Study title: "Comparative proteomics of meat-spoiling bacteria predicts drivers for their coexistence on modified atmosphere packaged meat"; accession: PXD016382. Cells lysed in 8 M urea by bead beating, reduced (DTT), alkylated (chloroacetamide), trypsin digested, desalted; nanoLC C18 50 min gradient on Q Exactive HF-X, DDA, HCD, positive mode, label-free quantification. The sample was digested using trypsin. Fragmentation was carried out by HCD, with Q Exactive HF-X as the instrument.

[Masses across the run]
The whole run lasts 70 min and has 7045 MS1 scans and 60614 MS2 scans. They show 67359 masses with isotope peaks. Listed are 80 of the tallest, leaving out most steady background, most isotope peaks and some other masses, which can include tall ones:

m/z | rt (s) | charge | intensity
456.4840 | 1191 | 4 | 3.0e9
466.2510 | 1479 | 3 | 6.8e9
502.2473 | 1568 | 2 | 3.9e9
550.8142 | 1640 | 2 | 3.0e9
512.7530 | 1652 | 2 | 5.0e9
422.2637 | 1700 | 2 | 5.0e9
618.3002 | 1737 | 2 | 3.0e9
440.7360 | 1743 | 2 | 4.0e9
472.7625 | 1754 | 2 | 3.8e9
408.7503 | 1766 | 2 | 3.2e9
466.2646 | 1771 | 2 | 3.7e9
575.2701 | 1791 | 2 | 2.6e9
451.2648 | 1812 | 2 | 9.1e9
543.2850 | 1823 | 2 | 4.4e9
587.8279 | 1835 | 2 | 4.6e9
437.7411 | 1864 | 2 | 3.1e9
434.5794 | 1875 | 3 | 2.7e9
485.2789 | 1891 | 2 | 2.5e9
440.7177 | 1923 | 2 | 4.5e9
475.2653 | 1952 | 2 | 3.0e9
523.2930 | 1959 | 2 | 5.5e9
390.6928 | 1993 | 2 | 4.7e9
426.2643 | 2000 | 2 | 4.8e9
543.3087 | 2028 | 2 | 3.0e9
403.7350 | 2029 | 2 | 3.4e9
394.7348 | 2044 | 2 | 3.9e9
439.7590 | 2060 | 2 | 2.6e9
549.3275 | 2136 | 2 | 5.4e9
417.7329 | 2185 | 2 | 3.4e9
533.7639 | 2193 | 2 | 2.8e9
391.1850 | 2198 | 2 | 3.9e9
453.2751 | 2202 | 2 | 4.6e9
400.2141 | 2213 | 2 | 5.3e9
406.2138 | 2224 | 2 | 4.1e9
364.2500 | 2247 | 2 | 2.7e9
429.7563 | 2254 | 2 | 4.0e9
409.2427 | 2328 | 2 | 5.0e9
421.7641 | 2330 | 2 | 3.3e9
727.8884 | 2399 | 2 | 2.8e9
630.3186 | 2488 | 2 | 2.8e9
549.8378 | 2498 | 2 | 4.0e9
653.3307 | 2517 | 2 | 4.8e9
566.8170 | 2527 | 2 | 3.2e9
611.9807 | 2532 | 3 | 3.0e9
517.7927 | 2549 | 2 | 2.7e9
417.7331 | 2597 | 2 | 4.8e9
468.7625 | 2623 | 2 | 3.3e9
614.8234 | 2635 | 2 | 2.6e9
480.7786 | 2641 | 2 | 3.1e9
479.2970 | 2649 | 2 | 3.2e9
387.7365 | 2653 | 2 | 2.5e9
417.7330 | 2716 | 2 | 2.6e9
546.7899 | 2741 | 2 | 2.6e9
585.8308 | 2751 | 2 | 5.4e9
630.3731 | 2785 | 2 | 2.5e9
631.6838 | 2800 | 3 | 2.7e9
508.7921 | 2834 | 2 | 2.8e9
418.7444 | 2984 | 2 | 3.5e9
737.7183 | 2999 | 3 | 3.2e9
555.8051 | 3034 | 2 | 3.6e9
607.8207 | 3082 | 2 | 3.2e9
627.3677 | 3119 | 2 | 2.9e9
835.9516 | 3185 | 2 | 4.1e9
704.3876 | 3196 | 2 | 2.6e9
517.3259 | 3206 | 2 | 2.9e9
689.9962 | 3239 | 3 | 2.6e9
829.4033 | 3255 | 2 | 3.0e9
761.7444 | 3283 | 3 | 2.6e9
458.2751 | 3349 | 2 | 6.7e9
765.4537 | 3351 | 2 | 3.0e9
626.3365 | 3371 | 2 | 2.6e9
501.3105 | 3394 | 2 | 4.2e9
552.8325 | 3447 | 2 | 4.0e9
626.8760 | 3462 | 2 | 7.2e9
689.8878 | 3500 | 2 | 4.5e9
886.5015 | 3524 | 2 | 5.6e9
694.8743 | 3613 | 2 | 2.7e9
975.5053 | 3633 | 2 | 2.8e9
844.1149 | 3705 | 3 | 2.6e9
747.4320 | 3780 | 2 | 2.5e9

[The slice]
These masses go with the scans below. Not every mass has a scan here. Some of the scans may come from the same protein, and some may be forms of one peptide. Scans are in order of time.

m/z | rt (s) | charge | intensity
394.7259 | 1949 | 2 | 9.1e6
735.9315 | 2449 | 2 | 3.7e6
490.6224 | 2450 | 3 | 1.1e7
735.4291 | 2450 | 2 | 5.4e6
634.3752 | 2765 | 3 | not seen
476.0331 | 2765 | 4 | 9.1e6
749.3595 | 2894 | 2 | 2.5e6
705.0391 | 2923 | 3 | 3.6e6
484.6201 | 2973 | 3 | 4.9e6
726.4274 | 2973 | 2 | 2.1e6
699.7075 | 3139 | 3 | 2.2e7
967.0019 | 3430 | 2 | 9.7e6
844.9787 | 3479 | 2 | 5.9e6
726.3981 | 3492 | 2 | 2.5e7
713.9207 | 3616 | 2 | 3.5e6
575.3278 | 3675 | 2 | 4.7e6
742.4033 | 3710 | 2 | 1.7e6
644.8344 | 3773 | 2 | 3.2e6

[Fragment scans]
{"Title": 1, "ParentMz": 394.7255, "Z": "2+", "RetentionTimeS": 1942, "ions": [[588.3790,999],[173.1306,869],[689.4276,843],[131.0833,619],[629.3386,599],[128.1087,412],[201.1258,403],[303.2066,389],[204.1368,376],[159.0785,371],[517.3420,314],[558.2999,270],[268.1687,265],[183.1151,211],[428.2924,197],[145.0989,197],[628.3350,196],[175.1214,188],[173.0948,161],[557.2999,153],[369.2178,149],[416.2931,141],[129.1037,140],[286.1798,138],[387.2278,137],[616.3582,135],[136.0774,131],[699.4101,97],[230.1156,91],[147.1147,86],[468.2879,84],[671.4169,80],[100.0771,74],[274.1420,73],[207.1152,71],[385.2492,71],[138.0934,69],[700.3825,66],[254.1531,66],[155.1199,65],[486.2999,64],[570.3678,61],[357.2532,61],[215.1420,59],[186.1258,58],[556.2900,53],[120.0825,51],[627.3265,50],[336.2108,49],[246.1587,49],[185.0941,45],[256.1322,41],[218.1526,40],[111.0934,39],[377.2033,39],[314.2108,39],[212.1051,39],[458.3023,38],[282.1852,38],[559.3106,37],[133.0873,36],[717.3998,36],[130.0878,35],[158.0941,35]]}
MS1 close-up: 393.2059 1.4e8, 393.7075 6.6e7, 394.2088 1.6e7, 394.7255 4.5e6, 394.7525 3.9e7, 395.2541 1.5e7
Plausible peptides:
* ATGMPLAK, probability 85%
Source protein: MerR family transcriptional regulator (C122C_0043, A0A9Q3SYU5)
Fragment ions: 201.13 -> y2-NH3, 428.29 -> y4, 145.10 -> a2, 173.09 -> b2, 129.10 -> y1-H2O, 616.36 -> y6, 230.12 -> b3, 147.11 -> y1, 700.38 -> y7-NH3, 218.15 -> y2, 314.21 -> y3-NH3, 212.11 -> b3-H2O, 717.40 -> y7, 130.09 -> y1-NH3
Likely also present: VTATLVGK [z=2] - 204.14 -> y2, 303.21 -> y3, 416.29 -> y4, 486.30 -> b5, 517.34 -> y5, 588.38 -> y6, 689.43 -> y7

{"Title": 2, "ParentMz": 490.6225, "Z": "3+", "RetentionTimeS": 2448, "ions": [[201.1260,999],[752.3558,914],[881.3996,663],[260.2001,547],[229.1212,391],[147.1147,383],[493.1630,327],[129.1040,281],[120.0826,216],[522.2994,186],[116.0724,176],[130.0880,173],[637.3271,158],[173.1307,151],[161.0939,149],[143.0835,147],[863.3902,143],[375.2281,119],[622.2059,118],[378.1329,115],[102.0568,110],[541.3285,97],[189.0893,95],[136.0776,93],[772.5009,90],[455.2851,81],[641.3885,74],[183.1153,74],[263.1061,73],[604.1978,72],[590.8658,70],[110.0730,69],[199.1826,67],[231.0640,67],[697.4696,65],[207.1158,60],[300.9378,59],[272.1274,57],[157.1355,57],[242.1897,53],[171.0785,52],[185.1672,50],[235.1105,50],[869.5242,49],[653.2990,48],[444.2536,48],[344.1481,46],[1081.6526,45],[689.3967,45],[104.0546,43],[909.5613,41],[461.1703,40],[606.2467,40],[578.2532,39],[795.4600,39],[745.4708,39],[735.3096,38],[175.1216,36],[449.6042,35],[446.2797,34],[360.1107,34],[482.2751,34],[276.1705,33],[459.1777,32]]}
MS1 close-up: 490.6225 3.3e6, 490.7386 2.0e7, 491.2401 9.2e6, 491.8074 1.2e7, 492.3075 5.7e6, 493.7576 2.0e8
Plausible peptides:
* STTVTAHTNIALIK, probability 99%
Source protein: diphosphomevalonate decarboxylase (mvaD, A0A9Q3SYD6)
Fragment ions: 260.20 -> y2, 147.11 -> y1, 129.10 -> y1-H2O, 130.09 -> y1-NH3, 161.09 -> a2, 541.33 -> y10(2+), 189.09 -> b2, 772.50 -> y7, 455.29 -> y8(2+), 641.39 -> y12(2+), 590.87 -> y11(2+), 110.07 -> Imm-H, 272.13 -> b3-H2O, 242.19 -> y2-H2O, 171.08 -> b2-H2O, 1081.65 -> y10, 909.56 -> y8, 446.28 -> y8-H2O(2+)
Likely also present: VEDDFDIK [z=2] - 229.12 -> b2, 344.15 -> b3, 375.23 -> y3, 459.18 -> b4, 522.30 -> y4, 606.25 -> b5, 637.33 -> y5, 752.36 -> y6, 881.40 -> y7

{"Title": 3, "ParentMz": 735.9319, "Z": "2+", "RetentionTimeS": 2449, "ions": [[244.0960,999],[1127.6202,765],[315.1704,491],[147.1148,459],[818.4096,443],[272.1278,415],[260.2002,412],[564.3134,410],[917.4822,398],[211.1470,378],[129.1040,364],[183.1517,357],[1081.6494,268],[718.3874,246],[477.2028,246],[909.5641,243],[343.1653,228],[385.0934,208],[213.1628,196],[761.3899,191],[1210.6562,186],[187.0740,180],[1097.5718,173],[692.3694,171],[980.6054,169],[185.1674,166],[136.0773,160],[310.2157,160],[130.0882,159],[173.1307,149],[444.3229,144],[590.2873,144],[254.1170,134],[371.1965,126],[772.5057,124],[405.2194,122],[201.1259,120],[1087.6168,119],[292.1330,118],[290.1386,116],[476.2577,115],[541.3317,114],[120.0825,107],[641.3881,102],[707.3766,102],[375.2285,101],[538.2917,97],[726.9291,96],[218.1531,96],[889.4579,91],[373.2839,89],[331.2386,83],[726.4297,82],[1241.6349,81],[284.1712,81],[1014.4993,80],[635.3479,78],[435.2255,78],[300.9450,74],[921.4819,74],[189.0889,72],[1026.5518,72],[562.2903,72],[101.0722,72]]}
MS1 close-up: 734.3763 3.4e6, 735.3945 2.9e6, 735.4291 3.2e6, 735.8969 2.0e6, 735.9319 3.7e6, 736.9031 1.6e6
Plausible peptides:
* STTVTAHTNIALIK via the M+1 peak, probability 99%
Source protein: diphosphomevalonate decarboxylase (mvaD, A0A9Q3SYD6)
Fragment ions: 147.11 -> y1, 272.13 -> b3-H2O, 260.20 -> y2, 129.10 -> y1-H2O, 1081.65 -> y10, 909.56 -> y8, 1210.66 -> b12, 1097.57 -> b11, 980.61 -> y9, 130.09 -> y1-NH3, 444.32 -> y4, 371.20 -> b4-H2O, 772.51 -> y7, 290.14 -> b3, 541.33 -> y10(2+), 641.39 -> y12(2+), 726.93 -> p-H2O(2+) iso1, 373.28 -> y3, 726.43 -> p-H2O(2+), 189.09 -> b2

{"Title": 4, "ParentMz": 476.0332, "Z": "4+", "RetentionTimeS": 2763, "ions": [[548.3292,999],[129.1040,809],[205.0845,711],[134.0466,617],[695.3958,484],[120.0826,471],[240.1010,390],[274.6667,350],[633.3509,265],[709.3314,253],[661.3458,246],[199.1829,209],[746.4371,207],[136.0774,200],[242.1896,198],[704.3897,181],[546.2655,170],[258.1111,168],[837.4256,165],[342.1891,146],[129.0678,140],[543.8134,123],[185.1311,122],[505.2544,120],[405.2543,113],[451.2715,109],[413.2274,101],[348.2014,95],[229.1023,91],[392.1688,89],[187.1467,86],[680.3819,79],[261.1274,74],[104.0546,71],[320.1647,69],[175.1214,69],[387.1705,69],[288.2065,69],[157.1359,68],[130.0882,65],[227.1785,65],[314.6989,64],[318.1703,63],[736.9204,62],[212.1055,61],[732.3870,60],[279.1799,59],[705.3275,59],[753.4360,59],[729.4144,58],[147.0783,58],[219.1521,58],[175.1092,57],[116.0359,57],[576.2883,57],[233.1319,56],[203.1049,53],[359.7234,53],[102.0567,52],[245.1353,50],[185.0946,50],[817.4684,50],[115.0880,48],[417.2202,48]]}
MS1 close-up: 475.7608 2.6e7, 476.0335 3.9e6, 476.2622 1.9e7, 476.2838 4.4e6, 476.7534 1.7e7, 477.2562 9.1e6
Plausible peptides:
* IITTLTTAPHVVAALHDK, probability 90%
Source protein: diphosphomevalonate decarboxylase (mvaD, A0A9Q3SYD6)
Fragment ions: 129.10 -> y1-H2O, 199.18 -> a2, 543.81 -> y10(2+), 680.38 -> y13(2+), 130.09 -> y1-NH3, 227.18 -> b2, 736.92 -> y14(2+), 753.44 -> y7

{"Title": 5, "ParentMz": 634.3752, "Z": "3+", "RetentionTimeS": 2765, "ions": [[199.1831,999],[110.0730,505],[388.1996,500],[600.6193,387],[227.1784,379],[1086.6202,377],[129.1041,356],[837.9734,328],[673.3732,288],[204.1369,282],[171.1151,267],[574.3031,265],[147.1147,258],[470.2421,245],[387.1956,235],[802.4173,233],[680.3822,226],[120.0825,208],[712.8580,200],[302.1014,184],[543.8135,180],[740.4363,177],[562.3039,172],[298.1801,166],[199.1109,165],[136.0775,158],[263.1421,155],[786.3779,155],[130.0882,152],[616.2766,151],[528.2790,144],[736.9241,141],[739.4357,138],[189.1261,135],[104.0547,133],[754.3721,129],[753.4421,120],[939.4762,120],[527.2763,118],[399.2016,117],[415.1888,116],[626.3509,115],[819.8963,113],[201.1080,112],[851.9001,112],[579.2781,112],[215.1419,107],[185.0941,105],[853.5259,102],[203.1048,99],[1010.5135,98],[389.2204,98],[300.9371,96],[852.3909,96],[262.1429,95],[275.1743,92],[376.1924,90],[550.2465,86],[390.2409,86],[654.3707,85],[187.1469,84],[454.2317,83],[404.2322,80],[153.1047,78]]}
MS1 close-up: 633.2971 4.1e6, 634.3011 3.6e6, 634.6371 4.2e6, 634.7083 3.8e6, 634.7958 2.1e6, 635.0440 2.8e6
The same neutral mass as scan 4, at another charge and at about the same time. Shared peaks include scan 4's b2, y7, y10(2+), y13(2+) and y14(2+).
Plausible peptides:
* IITTLTTAPHVVAALHDK, probability 90%
Source protein: diphosphomevalonate decarboxylase (mvaD, A0A9Q3SYD6)
Fragment ions: 199.18 -> a2, 110.07 -> Imm-H, 227.18 -> b2, 1086.62 -> y10, 129.10 -> y1-H2O, 837.97 -> y16(2+), 147.11 -> y1, 680.38 -> y13(2+), 543.81 -> y10(2+), 130.09 -> y1-NH3, 736.92 -> y14(2+), 753.44 -> y7, 399.20 -> y3, 262.14 -> y2, 654.37 -> y6

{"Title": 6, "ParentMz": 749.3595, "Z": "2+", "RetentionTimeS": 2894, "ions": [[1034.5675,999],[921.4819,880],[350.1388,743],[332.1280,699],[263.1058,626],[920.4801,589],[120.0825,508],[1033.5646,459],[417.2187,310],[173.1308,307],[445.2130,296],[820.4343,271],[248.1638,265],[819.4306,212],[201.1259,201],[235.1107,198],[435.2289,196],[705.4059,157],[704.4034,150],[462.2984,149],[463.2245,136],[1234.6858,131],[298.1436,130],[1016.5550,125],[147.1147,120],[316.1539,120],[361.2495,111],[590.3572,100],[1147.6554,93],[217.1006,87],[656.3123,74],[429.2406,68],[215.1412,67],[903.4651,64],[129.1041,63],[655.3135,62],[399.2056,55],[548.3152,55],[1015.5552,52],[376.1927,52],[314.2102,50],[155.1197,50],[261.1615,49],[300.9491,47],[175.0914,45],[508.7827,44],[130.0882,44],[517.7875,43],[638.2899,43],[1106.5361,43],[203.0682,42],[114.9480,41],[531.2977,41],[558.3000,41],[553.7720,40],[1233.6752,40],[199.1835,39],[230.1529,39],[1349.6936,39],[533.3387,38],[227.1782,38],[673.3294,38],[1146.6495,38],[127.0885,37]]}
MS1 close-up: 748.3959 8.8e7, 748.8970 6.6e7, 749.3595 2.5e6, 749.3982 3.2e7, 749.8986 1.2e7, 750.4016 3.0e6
Plausible peptides: no reliable match

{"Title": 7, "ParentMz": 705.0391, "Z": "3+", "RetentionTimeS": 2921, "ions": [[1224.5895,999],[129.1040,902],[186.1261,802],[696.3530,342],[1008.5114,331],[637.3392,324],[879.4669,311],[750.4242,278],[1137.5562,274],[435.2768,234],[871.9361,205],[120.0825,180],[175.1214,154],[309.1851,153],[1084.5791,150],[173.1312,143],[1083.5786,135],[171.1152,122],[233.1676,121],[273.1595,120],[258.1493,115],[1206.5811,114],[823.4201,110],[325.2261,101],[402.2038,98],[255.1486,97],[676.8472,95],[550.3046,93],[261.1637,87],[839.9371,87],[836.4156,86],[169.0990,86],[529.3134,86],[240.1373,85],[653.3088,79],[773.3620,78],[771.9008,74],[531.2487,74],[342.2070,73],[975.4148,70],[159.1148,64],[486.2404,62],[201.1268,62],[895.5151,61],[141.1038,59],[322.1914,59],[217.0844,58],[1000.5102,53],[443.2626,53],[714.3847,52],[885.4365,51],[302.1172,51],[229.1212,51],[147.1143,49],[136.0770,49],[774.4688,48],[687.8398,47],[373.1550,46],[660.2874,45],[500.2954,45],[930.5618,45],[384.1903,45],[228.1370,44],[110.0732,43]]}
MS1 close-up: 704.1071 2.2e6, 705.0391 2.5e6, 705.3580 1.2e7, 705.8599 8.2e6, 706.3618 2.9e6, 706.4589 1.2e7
Plausible peptides:
* IGSIAEDNALSM(+15.99)HALNLTAR, probability 90%
Source protein: diphosphomevalonate decarboxylase (mvaD, A0A9Q3SYD6)
Fragment ions: 871.94 -> y16(2+), 175.12 -> y1, 171.12 -> b2, 258.15 -> b3, 839.94 -> y16-CH4SO(2+), 836.42 -> y15(2+), 240.14 -> b3-H2O, 771.90 -> y14(2+), 895.52 -> y8, 1000.51 -> y19(2+), 443.26 -> y4-NH3, 714.38 -> y13(2+), 110.07 -> Imm-H

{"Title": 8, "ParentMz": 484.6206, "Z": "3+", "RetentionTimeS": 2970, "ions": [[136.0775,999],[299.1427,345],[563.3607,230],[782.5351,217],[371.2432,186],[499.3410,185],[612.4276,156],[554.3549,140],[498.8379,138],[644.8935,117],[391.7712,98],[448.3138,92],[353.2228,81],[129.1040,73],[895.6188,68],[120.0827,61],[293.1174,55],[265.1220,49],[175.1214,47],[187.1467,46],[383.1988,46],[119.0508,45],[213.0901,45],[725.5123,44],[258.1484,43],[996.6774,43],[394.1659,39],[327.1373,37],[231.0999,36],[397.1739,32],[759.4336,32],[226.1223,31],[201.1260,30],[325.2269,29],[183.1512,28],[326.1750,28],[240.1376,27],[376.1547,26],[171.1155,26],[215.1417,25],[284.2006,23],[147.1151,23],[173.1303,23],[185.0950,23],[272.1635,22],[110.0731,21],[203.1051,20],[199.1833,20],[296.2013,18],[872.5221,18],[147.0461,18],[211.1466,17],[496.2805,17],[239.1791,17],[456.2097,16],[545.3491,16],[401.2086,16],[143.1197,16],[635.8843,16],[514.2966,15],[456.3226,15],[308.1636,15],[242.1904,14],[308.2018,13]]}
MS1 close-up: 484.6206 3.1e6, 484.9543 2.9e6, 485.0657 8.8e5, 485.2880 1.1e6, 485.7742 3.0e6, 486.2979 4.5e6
Plausible peptides:
* YYETLGLLKPVR, probability 99%
Source protein: MerR family transcriptional regulator (C122C_0043, A0A9Q3SYU5)
Fragment ions: 136.08 -> Imm-Y, 299.14 -> a2, 563.36 -> y10(2+), 782.54 -> y7, 371.24 -> y3, 499.34 -> y4, 612.43 -> y5, 554.35 -> y10-H2O(2+), 498.84 -> y9(2+), 644.89 -> y11(2+), 391.77 -> y7(2+), 448.31 -> y8(2+), 895.62 -> y8, 293.12 -> int YE, 265.12 -> int YE-CO, 175.12 -> y1, 187.15 -> int TL-CO, 213.09 -> int ET-H2O, 725.51 -> y6, 996.68 -> y9, 394.17 -> int YET, 327.14 -> b2, 231.10 -> int ET, 325.23 -> int KPV, 376.15 -> int YET-H2O, 171.12 -> int LG, 215.14 -> int TL, 284.20 -> int LGL, 272.16 -> int TLG, 203.11 -> int ET-CO, 401.21 -> int ETLG, 143.12 -> int LG-CO, 635.88 -> y11-H2O(2+), 242.19 -> int LK

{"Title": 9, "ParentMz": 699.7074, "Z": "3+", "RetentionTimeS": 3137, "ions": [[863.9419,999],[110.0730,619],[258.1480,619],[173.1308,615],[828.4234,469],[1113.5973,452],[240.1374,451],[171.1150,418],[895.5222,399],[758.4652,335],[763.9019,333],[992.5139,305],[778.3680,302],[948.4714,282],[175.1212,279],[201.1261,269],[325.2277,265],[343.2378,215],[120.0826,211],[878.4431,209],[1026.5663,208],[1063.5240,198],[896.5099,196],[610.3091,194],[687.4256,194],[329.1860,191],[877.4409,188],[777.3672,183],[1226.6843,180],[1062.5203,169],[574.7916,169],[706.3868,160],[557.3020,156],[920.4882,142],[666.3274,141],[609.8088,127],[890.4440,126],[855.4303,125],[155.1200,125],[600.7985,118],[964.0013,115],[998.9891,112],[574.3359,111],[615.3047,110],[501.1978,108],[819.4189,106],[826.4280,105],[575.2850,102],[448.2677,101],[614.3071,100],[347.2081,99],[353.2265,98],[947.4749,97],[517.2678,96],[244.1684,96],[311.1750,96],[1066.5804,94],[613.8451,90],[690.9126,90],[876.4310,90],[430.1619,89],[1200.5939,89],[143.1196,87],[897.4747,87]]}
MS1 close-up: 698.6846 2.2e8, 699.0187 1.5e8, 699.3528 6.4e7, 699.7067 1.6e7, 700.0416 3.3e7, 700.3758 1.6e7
Relative to scan 7, the neutral mass is about 16.00 Da lighter. The peaks in common include scan 7's b2, b3, y1 and y8. Moved by the same mass, divided by the ion's charge: that scan's y13(2+) to 706.39, y14(2+) to 763.90, y15(2+) to 828.42, y16(2+) to 863.94, y19(2+) to 992.51.
Plausible peptides:
* IGSIAEDNALSMHALNLTAR, probability 99%
Source protein: diphosphomevalonate decarboxylase (mvaD, A0A9Q3SYD6)
Fragment ions: 863.94 -> y16(2+), 110.07 -> Imm-H, 258.15 -> b3, 173.13 -> int SI-CO, 828.42 -> y15(2+), 1113.60 -> y10, 240.14 -> b3-H2O, 171.12 -> b2, 895.52 -> y8, 758.47 -> y7, 763.90 -> y14(2+), 992.51 -> y19(2+), 175.12 -> y1, 201.13 -> int SI, 1026.57 -> y9, 687.43 -> y6, 329.19 -> int NLT, 1226.68 -> y11, 706.39 -> y13(2+), 557.30 -> y10(2+), 920.49 -> y17(2+), 855.43 -> y16-NH3(2+), 964.00 -> y18(2+), 574.34 -> y5, 819.42 -> y15-H2O(2+), 448.27 -> y8(2+), 347.21 -> y3, 353.23 -> b4-H2O, 311.18 -> int NLT-H2O, 613.85 -> y11(2+), 430.16 -> int AEDN, 143.12 -> a2

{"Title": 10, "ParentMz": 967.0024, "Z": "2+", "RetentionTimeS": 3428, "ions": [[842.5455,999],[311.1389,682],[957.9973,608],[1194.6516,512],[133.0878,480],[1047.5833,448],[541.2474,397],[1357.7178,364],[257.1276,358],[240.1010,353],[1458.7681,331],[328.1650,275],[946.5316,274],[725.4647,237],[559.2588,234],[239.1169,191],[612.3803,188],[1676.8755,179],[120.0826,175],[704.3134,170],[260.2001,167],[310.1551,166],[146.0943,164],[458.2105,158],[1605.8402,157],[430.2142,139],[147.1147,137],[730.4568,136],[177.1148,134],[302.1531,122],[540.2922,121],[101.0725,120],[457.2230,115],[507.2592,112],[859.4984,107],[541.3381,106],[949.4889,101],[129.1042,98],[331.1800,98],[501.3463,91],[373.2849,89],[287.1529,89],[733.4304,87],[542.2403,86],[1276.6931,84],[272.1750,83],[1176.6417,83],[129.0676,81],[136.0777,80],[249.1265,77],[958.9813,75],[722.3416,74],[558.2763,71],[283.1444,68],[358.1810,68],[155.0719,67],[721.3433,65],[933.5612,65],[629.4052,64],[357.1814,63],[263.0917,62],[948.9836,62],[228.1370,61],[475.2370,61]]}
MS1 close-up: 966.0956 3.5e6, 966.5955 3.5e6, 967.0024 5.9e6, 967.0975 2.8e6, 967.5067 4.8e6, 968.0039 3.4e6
Plausible peptides:
* QQAFTYFTSETQQILK, probability 99%
Source protein: diphosphomevalonate decarboxylase (mvaD, A0A9Q3SYD6)
Fragment ions: 311.14 -> b3-NH3, 958.00 -> p-H2O(2+), 1194.65 -> y10, 1047.58 -> y9, 1357.72 -> y11, 257.13 -> b2, 240.10 -> b2-NH3, 1458.77 -> y12, 328.17 -> b3, 946.53 -> y8, 559.26 -> b5-NH3, 239.12 -> b2-H2O, 612.38 -> y5-NH3, 1676.88 -> y14, 120.08 -> Imm-F, 260.20 -> y2, 310.16 -> b3-H2O, 458.21 -> b4-NH3, 1605.84 -> y13, 147.11 -> y1, 730.46 -> y6, 101.07 -> a1, 457.22 -> b4-H2O, 859.50 -> y7, 129.10 -> y1-H2O, 501.35 -> y4, 373.28 -> y3, 1176.64 -> y10-H2O, 136.08 -> Imm-Y, 249.13 -> int FT, 558.28 -> b5-H2O, 721.34 -> b6-H2O, 629.41 -> y5, 475.24 -> b4

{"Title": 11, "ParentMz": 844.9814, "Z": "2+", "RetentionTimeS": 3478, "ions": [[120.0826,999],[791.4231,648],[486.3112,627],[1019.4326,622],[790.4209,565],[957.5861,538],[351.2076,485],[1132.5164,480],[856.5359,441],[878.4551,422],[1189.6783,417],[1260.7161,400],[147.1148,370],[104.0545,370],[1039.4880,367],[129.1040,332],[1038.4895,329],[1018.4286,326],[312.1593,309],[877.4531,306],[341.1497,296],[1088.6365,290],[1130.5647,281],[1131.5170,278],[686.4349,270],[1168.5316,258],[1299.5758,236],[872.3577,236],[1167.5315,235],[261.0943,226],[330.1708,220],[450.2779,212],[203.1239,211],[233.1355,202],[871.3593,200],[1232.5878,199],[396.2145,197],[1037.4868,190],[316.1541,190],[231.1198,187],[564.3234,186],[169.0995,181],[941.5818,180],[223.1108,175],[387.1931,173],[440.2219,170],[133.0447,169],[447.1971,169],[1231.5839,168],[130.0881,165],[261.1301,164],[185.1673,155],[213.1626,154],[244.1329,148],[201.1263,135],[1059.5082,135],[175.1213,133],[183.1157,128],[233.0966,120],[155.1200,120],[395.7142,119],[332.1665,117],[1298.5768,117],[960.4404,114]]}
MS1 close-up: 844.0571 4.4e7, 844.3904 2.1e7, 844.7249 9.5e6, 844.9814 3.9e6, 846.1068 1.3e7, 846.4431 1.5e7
Plausible peptides:
* ISEVATMTGLSIPTLR, probability 99%
Source protein: MerR family transcriptional regulator (C122C_0043, A0A9Q3SYU5)
Fragment ions: 486.31 -> y4, 957.59 -> y9, 856.54 -> y8, 1189.68 -> y11, 1260.72 -> y12, 104.05 -> Imm-M, 312.16 -> b3-H2O, 1088.64 -> y10, 686.43 -> y6, 330.17 -> b3, 316.15 -> int SEV, 387.19 -> int SEVA, 201.13 -> b2, 175.12 -> y1, 183.12 -> b2-H2O
Likely also present: M(+15.99)LADIAVTDFDTFSK [z=2] - 147.11 -> y1, 261.13 -> b2, 332.17 -> b3, 447.20 -> b4, 960.44 -> y8, 1059.51 -> y9

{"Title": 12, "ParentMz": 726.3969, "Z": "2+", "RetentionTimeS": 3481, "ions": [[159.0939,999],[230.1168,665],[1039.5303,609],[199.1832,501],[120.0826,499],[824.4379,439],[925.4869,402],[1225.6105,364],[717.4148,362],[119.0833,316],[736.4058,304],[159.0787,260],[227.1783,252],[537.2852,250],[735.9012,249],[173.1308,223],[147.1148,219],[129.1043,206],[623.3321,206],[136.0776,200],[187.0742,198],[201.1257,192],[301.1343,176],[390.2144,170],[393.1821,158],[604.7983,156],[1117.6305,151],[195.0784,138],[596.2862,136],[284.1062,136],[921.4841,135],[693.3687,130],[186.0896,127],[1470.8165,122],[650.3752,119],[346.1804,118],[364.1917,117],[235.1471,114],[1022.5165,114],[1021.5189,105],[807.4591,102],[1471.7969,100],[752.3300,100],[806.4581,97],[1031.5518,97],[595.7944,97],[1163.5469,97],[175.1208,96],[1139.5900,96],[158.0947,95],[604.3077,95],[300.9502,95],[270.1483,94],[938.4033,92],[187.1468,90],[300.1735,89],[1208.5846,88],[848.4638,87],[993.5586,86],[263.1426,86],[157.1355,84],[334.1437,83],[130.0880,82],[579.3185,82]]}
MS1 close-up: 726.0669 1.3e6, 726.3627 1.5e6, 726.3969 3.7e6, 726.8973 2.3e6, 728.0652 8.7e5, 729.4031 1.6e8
Plausible peptides:
* LLWNTSSLFTNR, probability 99%
Source protein: Xylose isomerase (xylA, A0A9Q3SZ16)
Fragment ions: 159.09 -> Imm-W, 1039.53 -> y9, 199.18 -> a2, 120.08 -> Imm-F, 824.44 -> y7, 925.49 -> y8, 1225.61 -> y10, 227.18 -> b2, 537.29 -> y4, 173.13 -> int SL-CO, 201.13 -> int SL, 301.13 -> int WN, 390.21 -> y3, 604.80 -> y10-NH3(2+), 650.38 -> y5, 1022.52 -> y9-H2O iso1, 1021.52 -> y9-H2O, 175.12 -> y1, 158.09 -> y1-NH3, 604.31 -> y10-H2O(2+), 300.17 -> int LW, 1208.58 -> y10-NH3
Likely also present: TQYVTLPTQISHALPTFMK [z=3] - 147.11 -> y1, 230.12 -> b2, 393.18 -> b3, 623.33 -> y5, 807.46 -> y7, 1031.55 -> y9

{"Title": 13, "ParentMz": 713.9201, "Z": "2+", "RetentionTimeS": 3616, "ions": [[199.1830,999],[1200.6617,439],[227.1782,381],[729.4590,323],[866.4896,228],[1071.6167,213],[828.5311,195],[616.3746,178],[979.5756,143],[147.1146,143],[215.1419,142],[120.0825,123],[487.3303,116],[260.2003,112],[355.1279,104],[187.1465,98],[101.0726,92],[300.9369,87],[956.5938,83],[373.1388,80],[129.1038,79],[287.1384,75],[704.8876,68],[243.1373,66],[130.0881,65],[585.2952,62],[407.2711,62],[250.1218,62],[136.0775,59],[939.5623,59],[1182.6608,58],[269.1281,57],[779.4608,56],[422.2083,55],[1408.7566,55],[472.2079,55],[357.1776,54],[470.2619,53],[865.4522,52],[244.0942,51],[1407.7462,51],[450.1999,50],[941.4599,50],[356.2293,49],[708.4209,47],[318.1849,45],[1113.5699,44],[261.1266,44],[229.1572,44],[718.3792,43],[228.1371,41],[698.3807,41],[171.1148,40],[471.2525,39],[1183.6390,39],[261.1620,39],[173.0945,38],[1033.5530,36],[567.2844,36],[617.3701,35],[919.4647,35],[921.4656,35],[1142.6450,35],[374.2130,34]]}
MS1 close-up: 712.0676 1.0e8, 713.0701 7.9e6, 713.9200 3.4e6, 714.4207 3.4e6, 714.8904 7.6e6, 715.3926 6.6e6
Plausible peptides:
* LIEDQVIENILK, probability 99%
Source protein: Xylose isomerase (xylA, A0A9Q3SZ16)
Fragment ions: 199.18 -> a2, 1200.66 -> y10, 227.18 -> b2, 729.46 -> y6, 1071.62 -> y9, 828.53 -> y7, 616.37 -> y5, 147.11 -> y1, 215.14 -> int IE-CO, 487.33 -> y4, 260.20 -> y2, 355.13 -> int EDQ-H2O, 101.07 -> Imm-Q, 956.59 -> y8, 373.14 -> int EDQ, 129.10 -> y1-H2O, 243.14 -> int IE, 130.09 -> y1-NH3, 939.56 -> y8-NH3, 1182.66 -> y10-H2O, 472.21 -> int EDQV, 244.09 -> int DQ, 356.23 -> y6-H2O(2+), 228.14 -> int QV, 698.38 -> b6, 471.25 -> b4, 1183.64 -> y10-NH3
Likely also present: ATNYLSAGMIFLK [z=2] - 173.09 -> b2, 287.14 -> b3, 407.27 -> y3, 708.42 -> y6, 779.46 -> y7, 866.49 -> y8, 979.58 -> y9, 1142.65 -> y10

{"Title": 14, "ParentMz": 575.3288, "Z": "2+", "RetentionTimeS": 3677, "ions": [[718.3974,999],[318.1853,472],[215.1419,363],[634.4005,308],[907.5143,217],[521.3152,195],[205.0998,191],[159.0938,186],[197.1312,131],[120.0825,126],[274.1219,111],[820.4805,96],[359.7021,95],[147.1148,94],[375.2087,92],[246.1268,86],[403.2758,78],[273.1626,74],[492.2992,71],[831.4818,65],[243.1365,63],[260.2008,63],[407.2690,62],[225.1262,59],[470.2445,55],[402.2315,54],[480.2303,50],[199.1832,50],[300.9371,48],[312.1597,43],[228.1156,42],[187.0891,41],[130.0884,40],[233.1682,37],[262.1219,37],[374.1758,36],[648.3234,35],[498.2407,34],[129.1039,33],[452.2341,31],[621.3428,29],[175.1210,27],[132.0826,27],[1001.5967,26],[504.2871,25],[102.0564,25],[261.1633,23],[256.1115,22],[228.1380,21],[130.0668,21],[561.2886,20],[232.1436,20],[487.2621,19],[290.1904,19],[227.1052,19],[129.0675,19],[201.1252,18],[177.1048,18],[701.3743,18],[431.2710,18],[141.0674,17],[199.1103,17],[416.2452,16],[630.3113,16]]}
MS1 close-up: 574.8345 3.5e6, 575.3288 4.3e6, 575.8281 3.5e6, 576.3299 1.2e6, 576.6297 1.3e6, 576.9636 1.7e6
Plausible peptides:
* ELSWINFIK, probability 99%
Source protein: MerR family transcriptional regulator (C122C_0043, A0A9Q3SYU5)
Fragment ions: 215.14 -> a2, 634.40 -> y5, 907.51 -> y7, 521.32 -> y4, 159.09 -> Imm-W, 120.08 -> Imm-F, 820.48 -> y6, 147.11 -> y1, 375.21 -> int INF, 243.14 -> b2, 260.20 -> y2, 407.27 -> y3, 225.13 -> b2-H2O, 402.23 -> y6-NH3(2+), 312.16 -> b3-H2O, 130.09 -> y1-NH3, 498.24 -> b4-H2O, 129.10 -> y1-H2O, 504.29 -> y4-NH3, 102.06 -> a1, 261.16 -> y4(2+), 561.29 -> int WINF
Likely also present: FGLIPEFIGR [z=2] - 175.12 -> y1, 205.10 -> b2, 232.14 -> y2, 318.19 -> b3, 431.27 -> b4, 492.30 -> y4, 621.34 -> y5, 718.40 -> y6, 831.48 -> y7, 1001.60 -> y9

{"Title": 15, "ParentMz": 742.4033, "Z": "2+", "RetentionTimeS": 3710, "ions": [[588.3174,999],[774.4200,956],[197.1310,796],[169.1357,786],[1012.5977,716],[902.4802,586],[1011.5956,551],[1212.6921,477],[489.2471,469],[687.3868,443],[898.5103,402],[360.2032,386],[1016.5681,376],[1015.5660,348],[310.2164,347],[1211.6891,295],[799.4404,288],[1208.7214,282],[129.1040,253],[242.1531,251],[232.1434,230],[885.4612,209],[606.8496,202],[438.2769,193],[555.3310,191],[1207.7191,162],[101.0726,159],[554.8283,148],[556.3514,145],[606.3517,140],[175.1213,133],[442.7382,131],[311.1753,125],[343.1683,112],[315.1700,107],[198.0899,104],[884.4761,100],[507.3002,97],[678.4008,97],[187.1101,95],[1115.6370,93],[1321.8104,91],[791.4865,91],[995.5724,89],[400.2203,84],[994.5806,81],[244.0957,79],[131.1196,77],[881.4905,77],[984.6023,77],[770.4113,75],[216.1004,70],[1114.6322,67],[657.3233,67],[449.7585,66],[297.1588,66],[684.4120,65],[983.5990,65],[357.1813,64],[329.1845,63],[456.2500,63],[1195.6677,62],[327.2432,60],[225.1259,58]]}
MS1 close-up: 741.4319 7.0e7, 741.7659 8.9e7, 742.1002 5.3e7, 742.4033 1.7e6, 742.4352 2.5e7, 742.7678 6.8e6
Plausible peptides:
* STLNNYIFSVLGR, probability 55%
Source protein: Xylose isomerase (xylA, A0A9Q3SZ16), if the peptide is right
Fragment ions: 232.14 -> y2, 175.12 -> y1, 678.40 -> y6, 791.49 -> y7

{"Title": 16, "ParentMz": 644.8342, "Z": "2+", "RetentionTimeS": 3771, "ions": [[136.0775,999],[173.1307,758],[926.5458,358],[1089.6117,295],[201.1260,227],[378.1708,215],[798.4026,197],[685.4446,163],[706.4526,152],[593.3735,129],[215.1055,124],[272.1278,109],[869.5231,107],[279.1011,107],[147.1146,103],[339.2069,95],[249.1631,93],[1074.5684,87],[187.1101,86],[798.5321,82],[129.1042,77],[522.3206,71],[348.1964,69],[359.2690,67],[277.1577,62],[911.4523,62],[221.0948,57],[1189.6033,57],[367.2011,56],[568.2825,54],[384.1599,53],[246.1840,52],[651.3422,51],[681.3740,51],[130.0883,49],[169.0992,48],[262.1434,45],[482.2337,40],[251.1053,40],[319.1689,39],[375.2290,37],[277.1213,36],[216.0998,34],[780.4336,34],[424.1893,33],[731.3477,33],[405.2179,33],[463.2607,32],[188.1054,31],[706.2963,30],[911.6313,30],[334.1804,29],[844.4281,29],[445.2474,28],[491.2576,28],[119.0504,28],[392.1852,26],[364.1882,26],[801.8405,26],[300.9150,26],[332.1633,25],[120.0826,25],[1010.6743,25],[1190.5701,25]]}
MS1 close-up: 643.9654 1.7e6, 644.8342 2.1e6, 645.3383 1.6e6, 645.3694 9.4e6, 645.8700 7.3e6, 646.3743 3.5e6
Plausible peptides:
* VDYLFEFLDK, probability 99%
Source protein: Xylose isomerase (xylA, A0A9Q3SZ16)
Fragment ions: 136.08 -> Imm-Y, 378.17 -> b3, 215.11 -> b2, 147.11 -> y1, 1074.57 -> y8, 187.11 -> a2, 129.10 -> y1-H2O, 1189.60 -> y9, 651.34 -> y5, 130.09 -> y1-NH3, 262.14 -> y2, 375.23 -> y3, 424.19 -> int FEF, 463.26 -> a4, 491.26 -> b4, 392.19 -> int DYL, 120.08 -> Imm-F
Likely also present: SLYGYLAYLVK [z=2] - 201.13 -> b2, 246.18 -> y2, 359.27 -> y3, 593.37 -> y5, 869.52 -> y7, 926.55 -> y8, 1089.61 -> y9

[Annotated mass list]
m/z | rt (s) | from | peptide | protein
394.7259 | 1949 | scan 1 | ATGMPLAK | MerR family transcriptional regulator (A0A9Q3SYU5)
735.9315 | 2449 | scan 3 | STTVTAHTNIALIK via the M+1 peak | mvaD
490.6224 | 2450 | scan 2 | STTVTAHTNIALIK | mvaD
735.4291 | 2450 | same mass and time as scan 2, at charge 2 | STTVTAHTNIALIK | mvaD
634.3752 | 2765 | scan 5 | IITTLTTAPHVVAALHDK | mvaD
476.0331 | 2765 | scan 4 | IITTLTTAPHVVAALHDK | mvaD
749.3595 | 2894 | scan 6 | not assigned | -
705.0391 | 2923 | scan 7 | IGSIAEDNALSM(+15.99)HALNLTAR | mvaD
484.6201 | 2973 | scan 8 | YYETLGLLKPVR | MerR family transcriptional regulator (A0A9Q3SYU5)
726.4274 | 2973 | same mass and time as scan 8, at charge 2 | YYETLGLLKPVR | MerR family transcriptional regulator (A0A9Q3SYU5)
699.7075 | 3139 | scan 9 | IGSIAEDNALSMHALNLTAR | mvaD
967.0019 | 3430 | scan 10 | QQAFTYFTSETQQILK | mvaD
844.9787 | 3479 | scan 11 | ISEVATMTGLSIPTLR | MerR family transcriptional regulator (A0A9Q3SYU5)
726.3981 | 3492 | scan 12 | LLWNTSSLFTNR | xylA
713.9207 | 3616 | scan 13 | LIEDQVIENILK | xylA
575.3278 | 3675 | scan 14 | ELSWINFIK | MerR family transcriptional regulator (A0A9Q3SYU5)
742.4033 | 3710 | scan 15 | STLNNYIFSVLGR (uncertain) | xylA, if the peptide is right
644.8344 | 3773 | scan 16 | VDYLFEFLDK | xylA

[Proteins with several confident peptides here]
- Scans 1, 8, 11 and 14: 4 peptides of MerR family transcriptional regulator (C122C_0043, A0A9Q3SYU5). These scans cover residues 7-34, 46-54 and 58-65 of its 126 residues.
- Scans 2, 3, 4, 5, 7, 9 and 10: 4 peptides of diphosphomevalonate decarboxylase (mvaD, A0A9Q3SYD6). These scans cover residues 2-15, 222-257 and 281-298 of its 316 residues.
- Scans 12, 13 and 16: 3 peptides of Xylose isomerase (xylA, A0A9Q3SZ16). These scans cover residues 85-94, 139-150 and 375-386 of its 448 residues. Scan 15 may belong here too.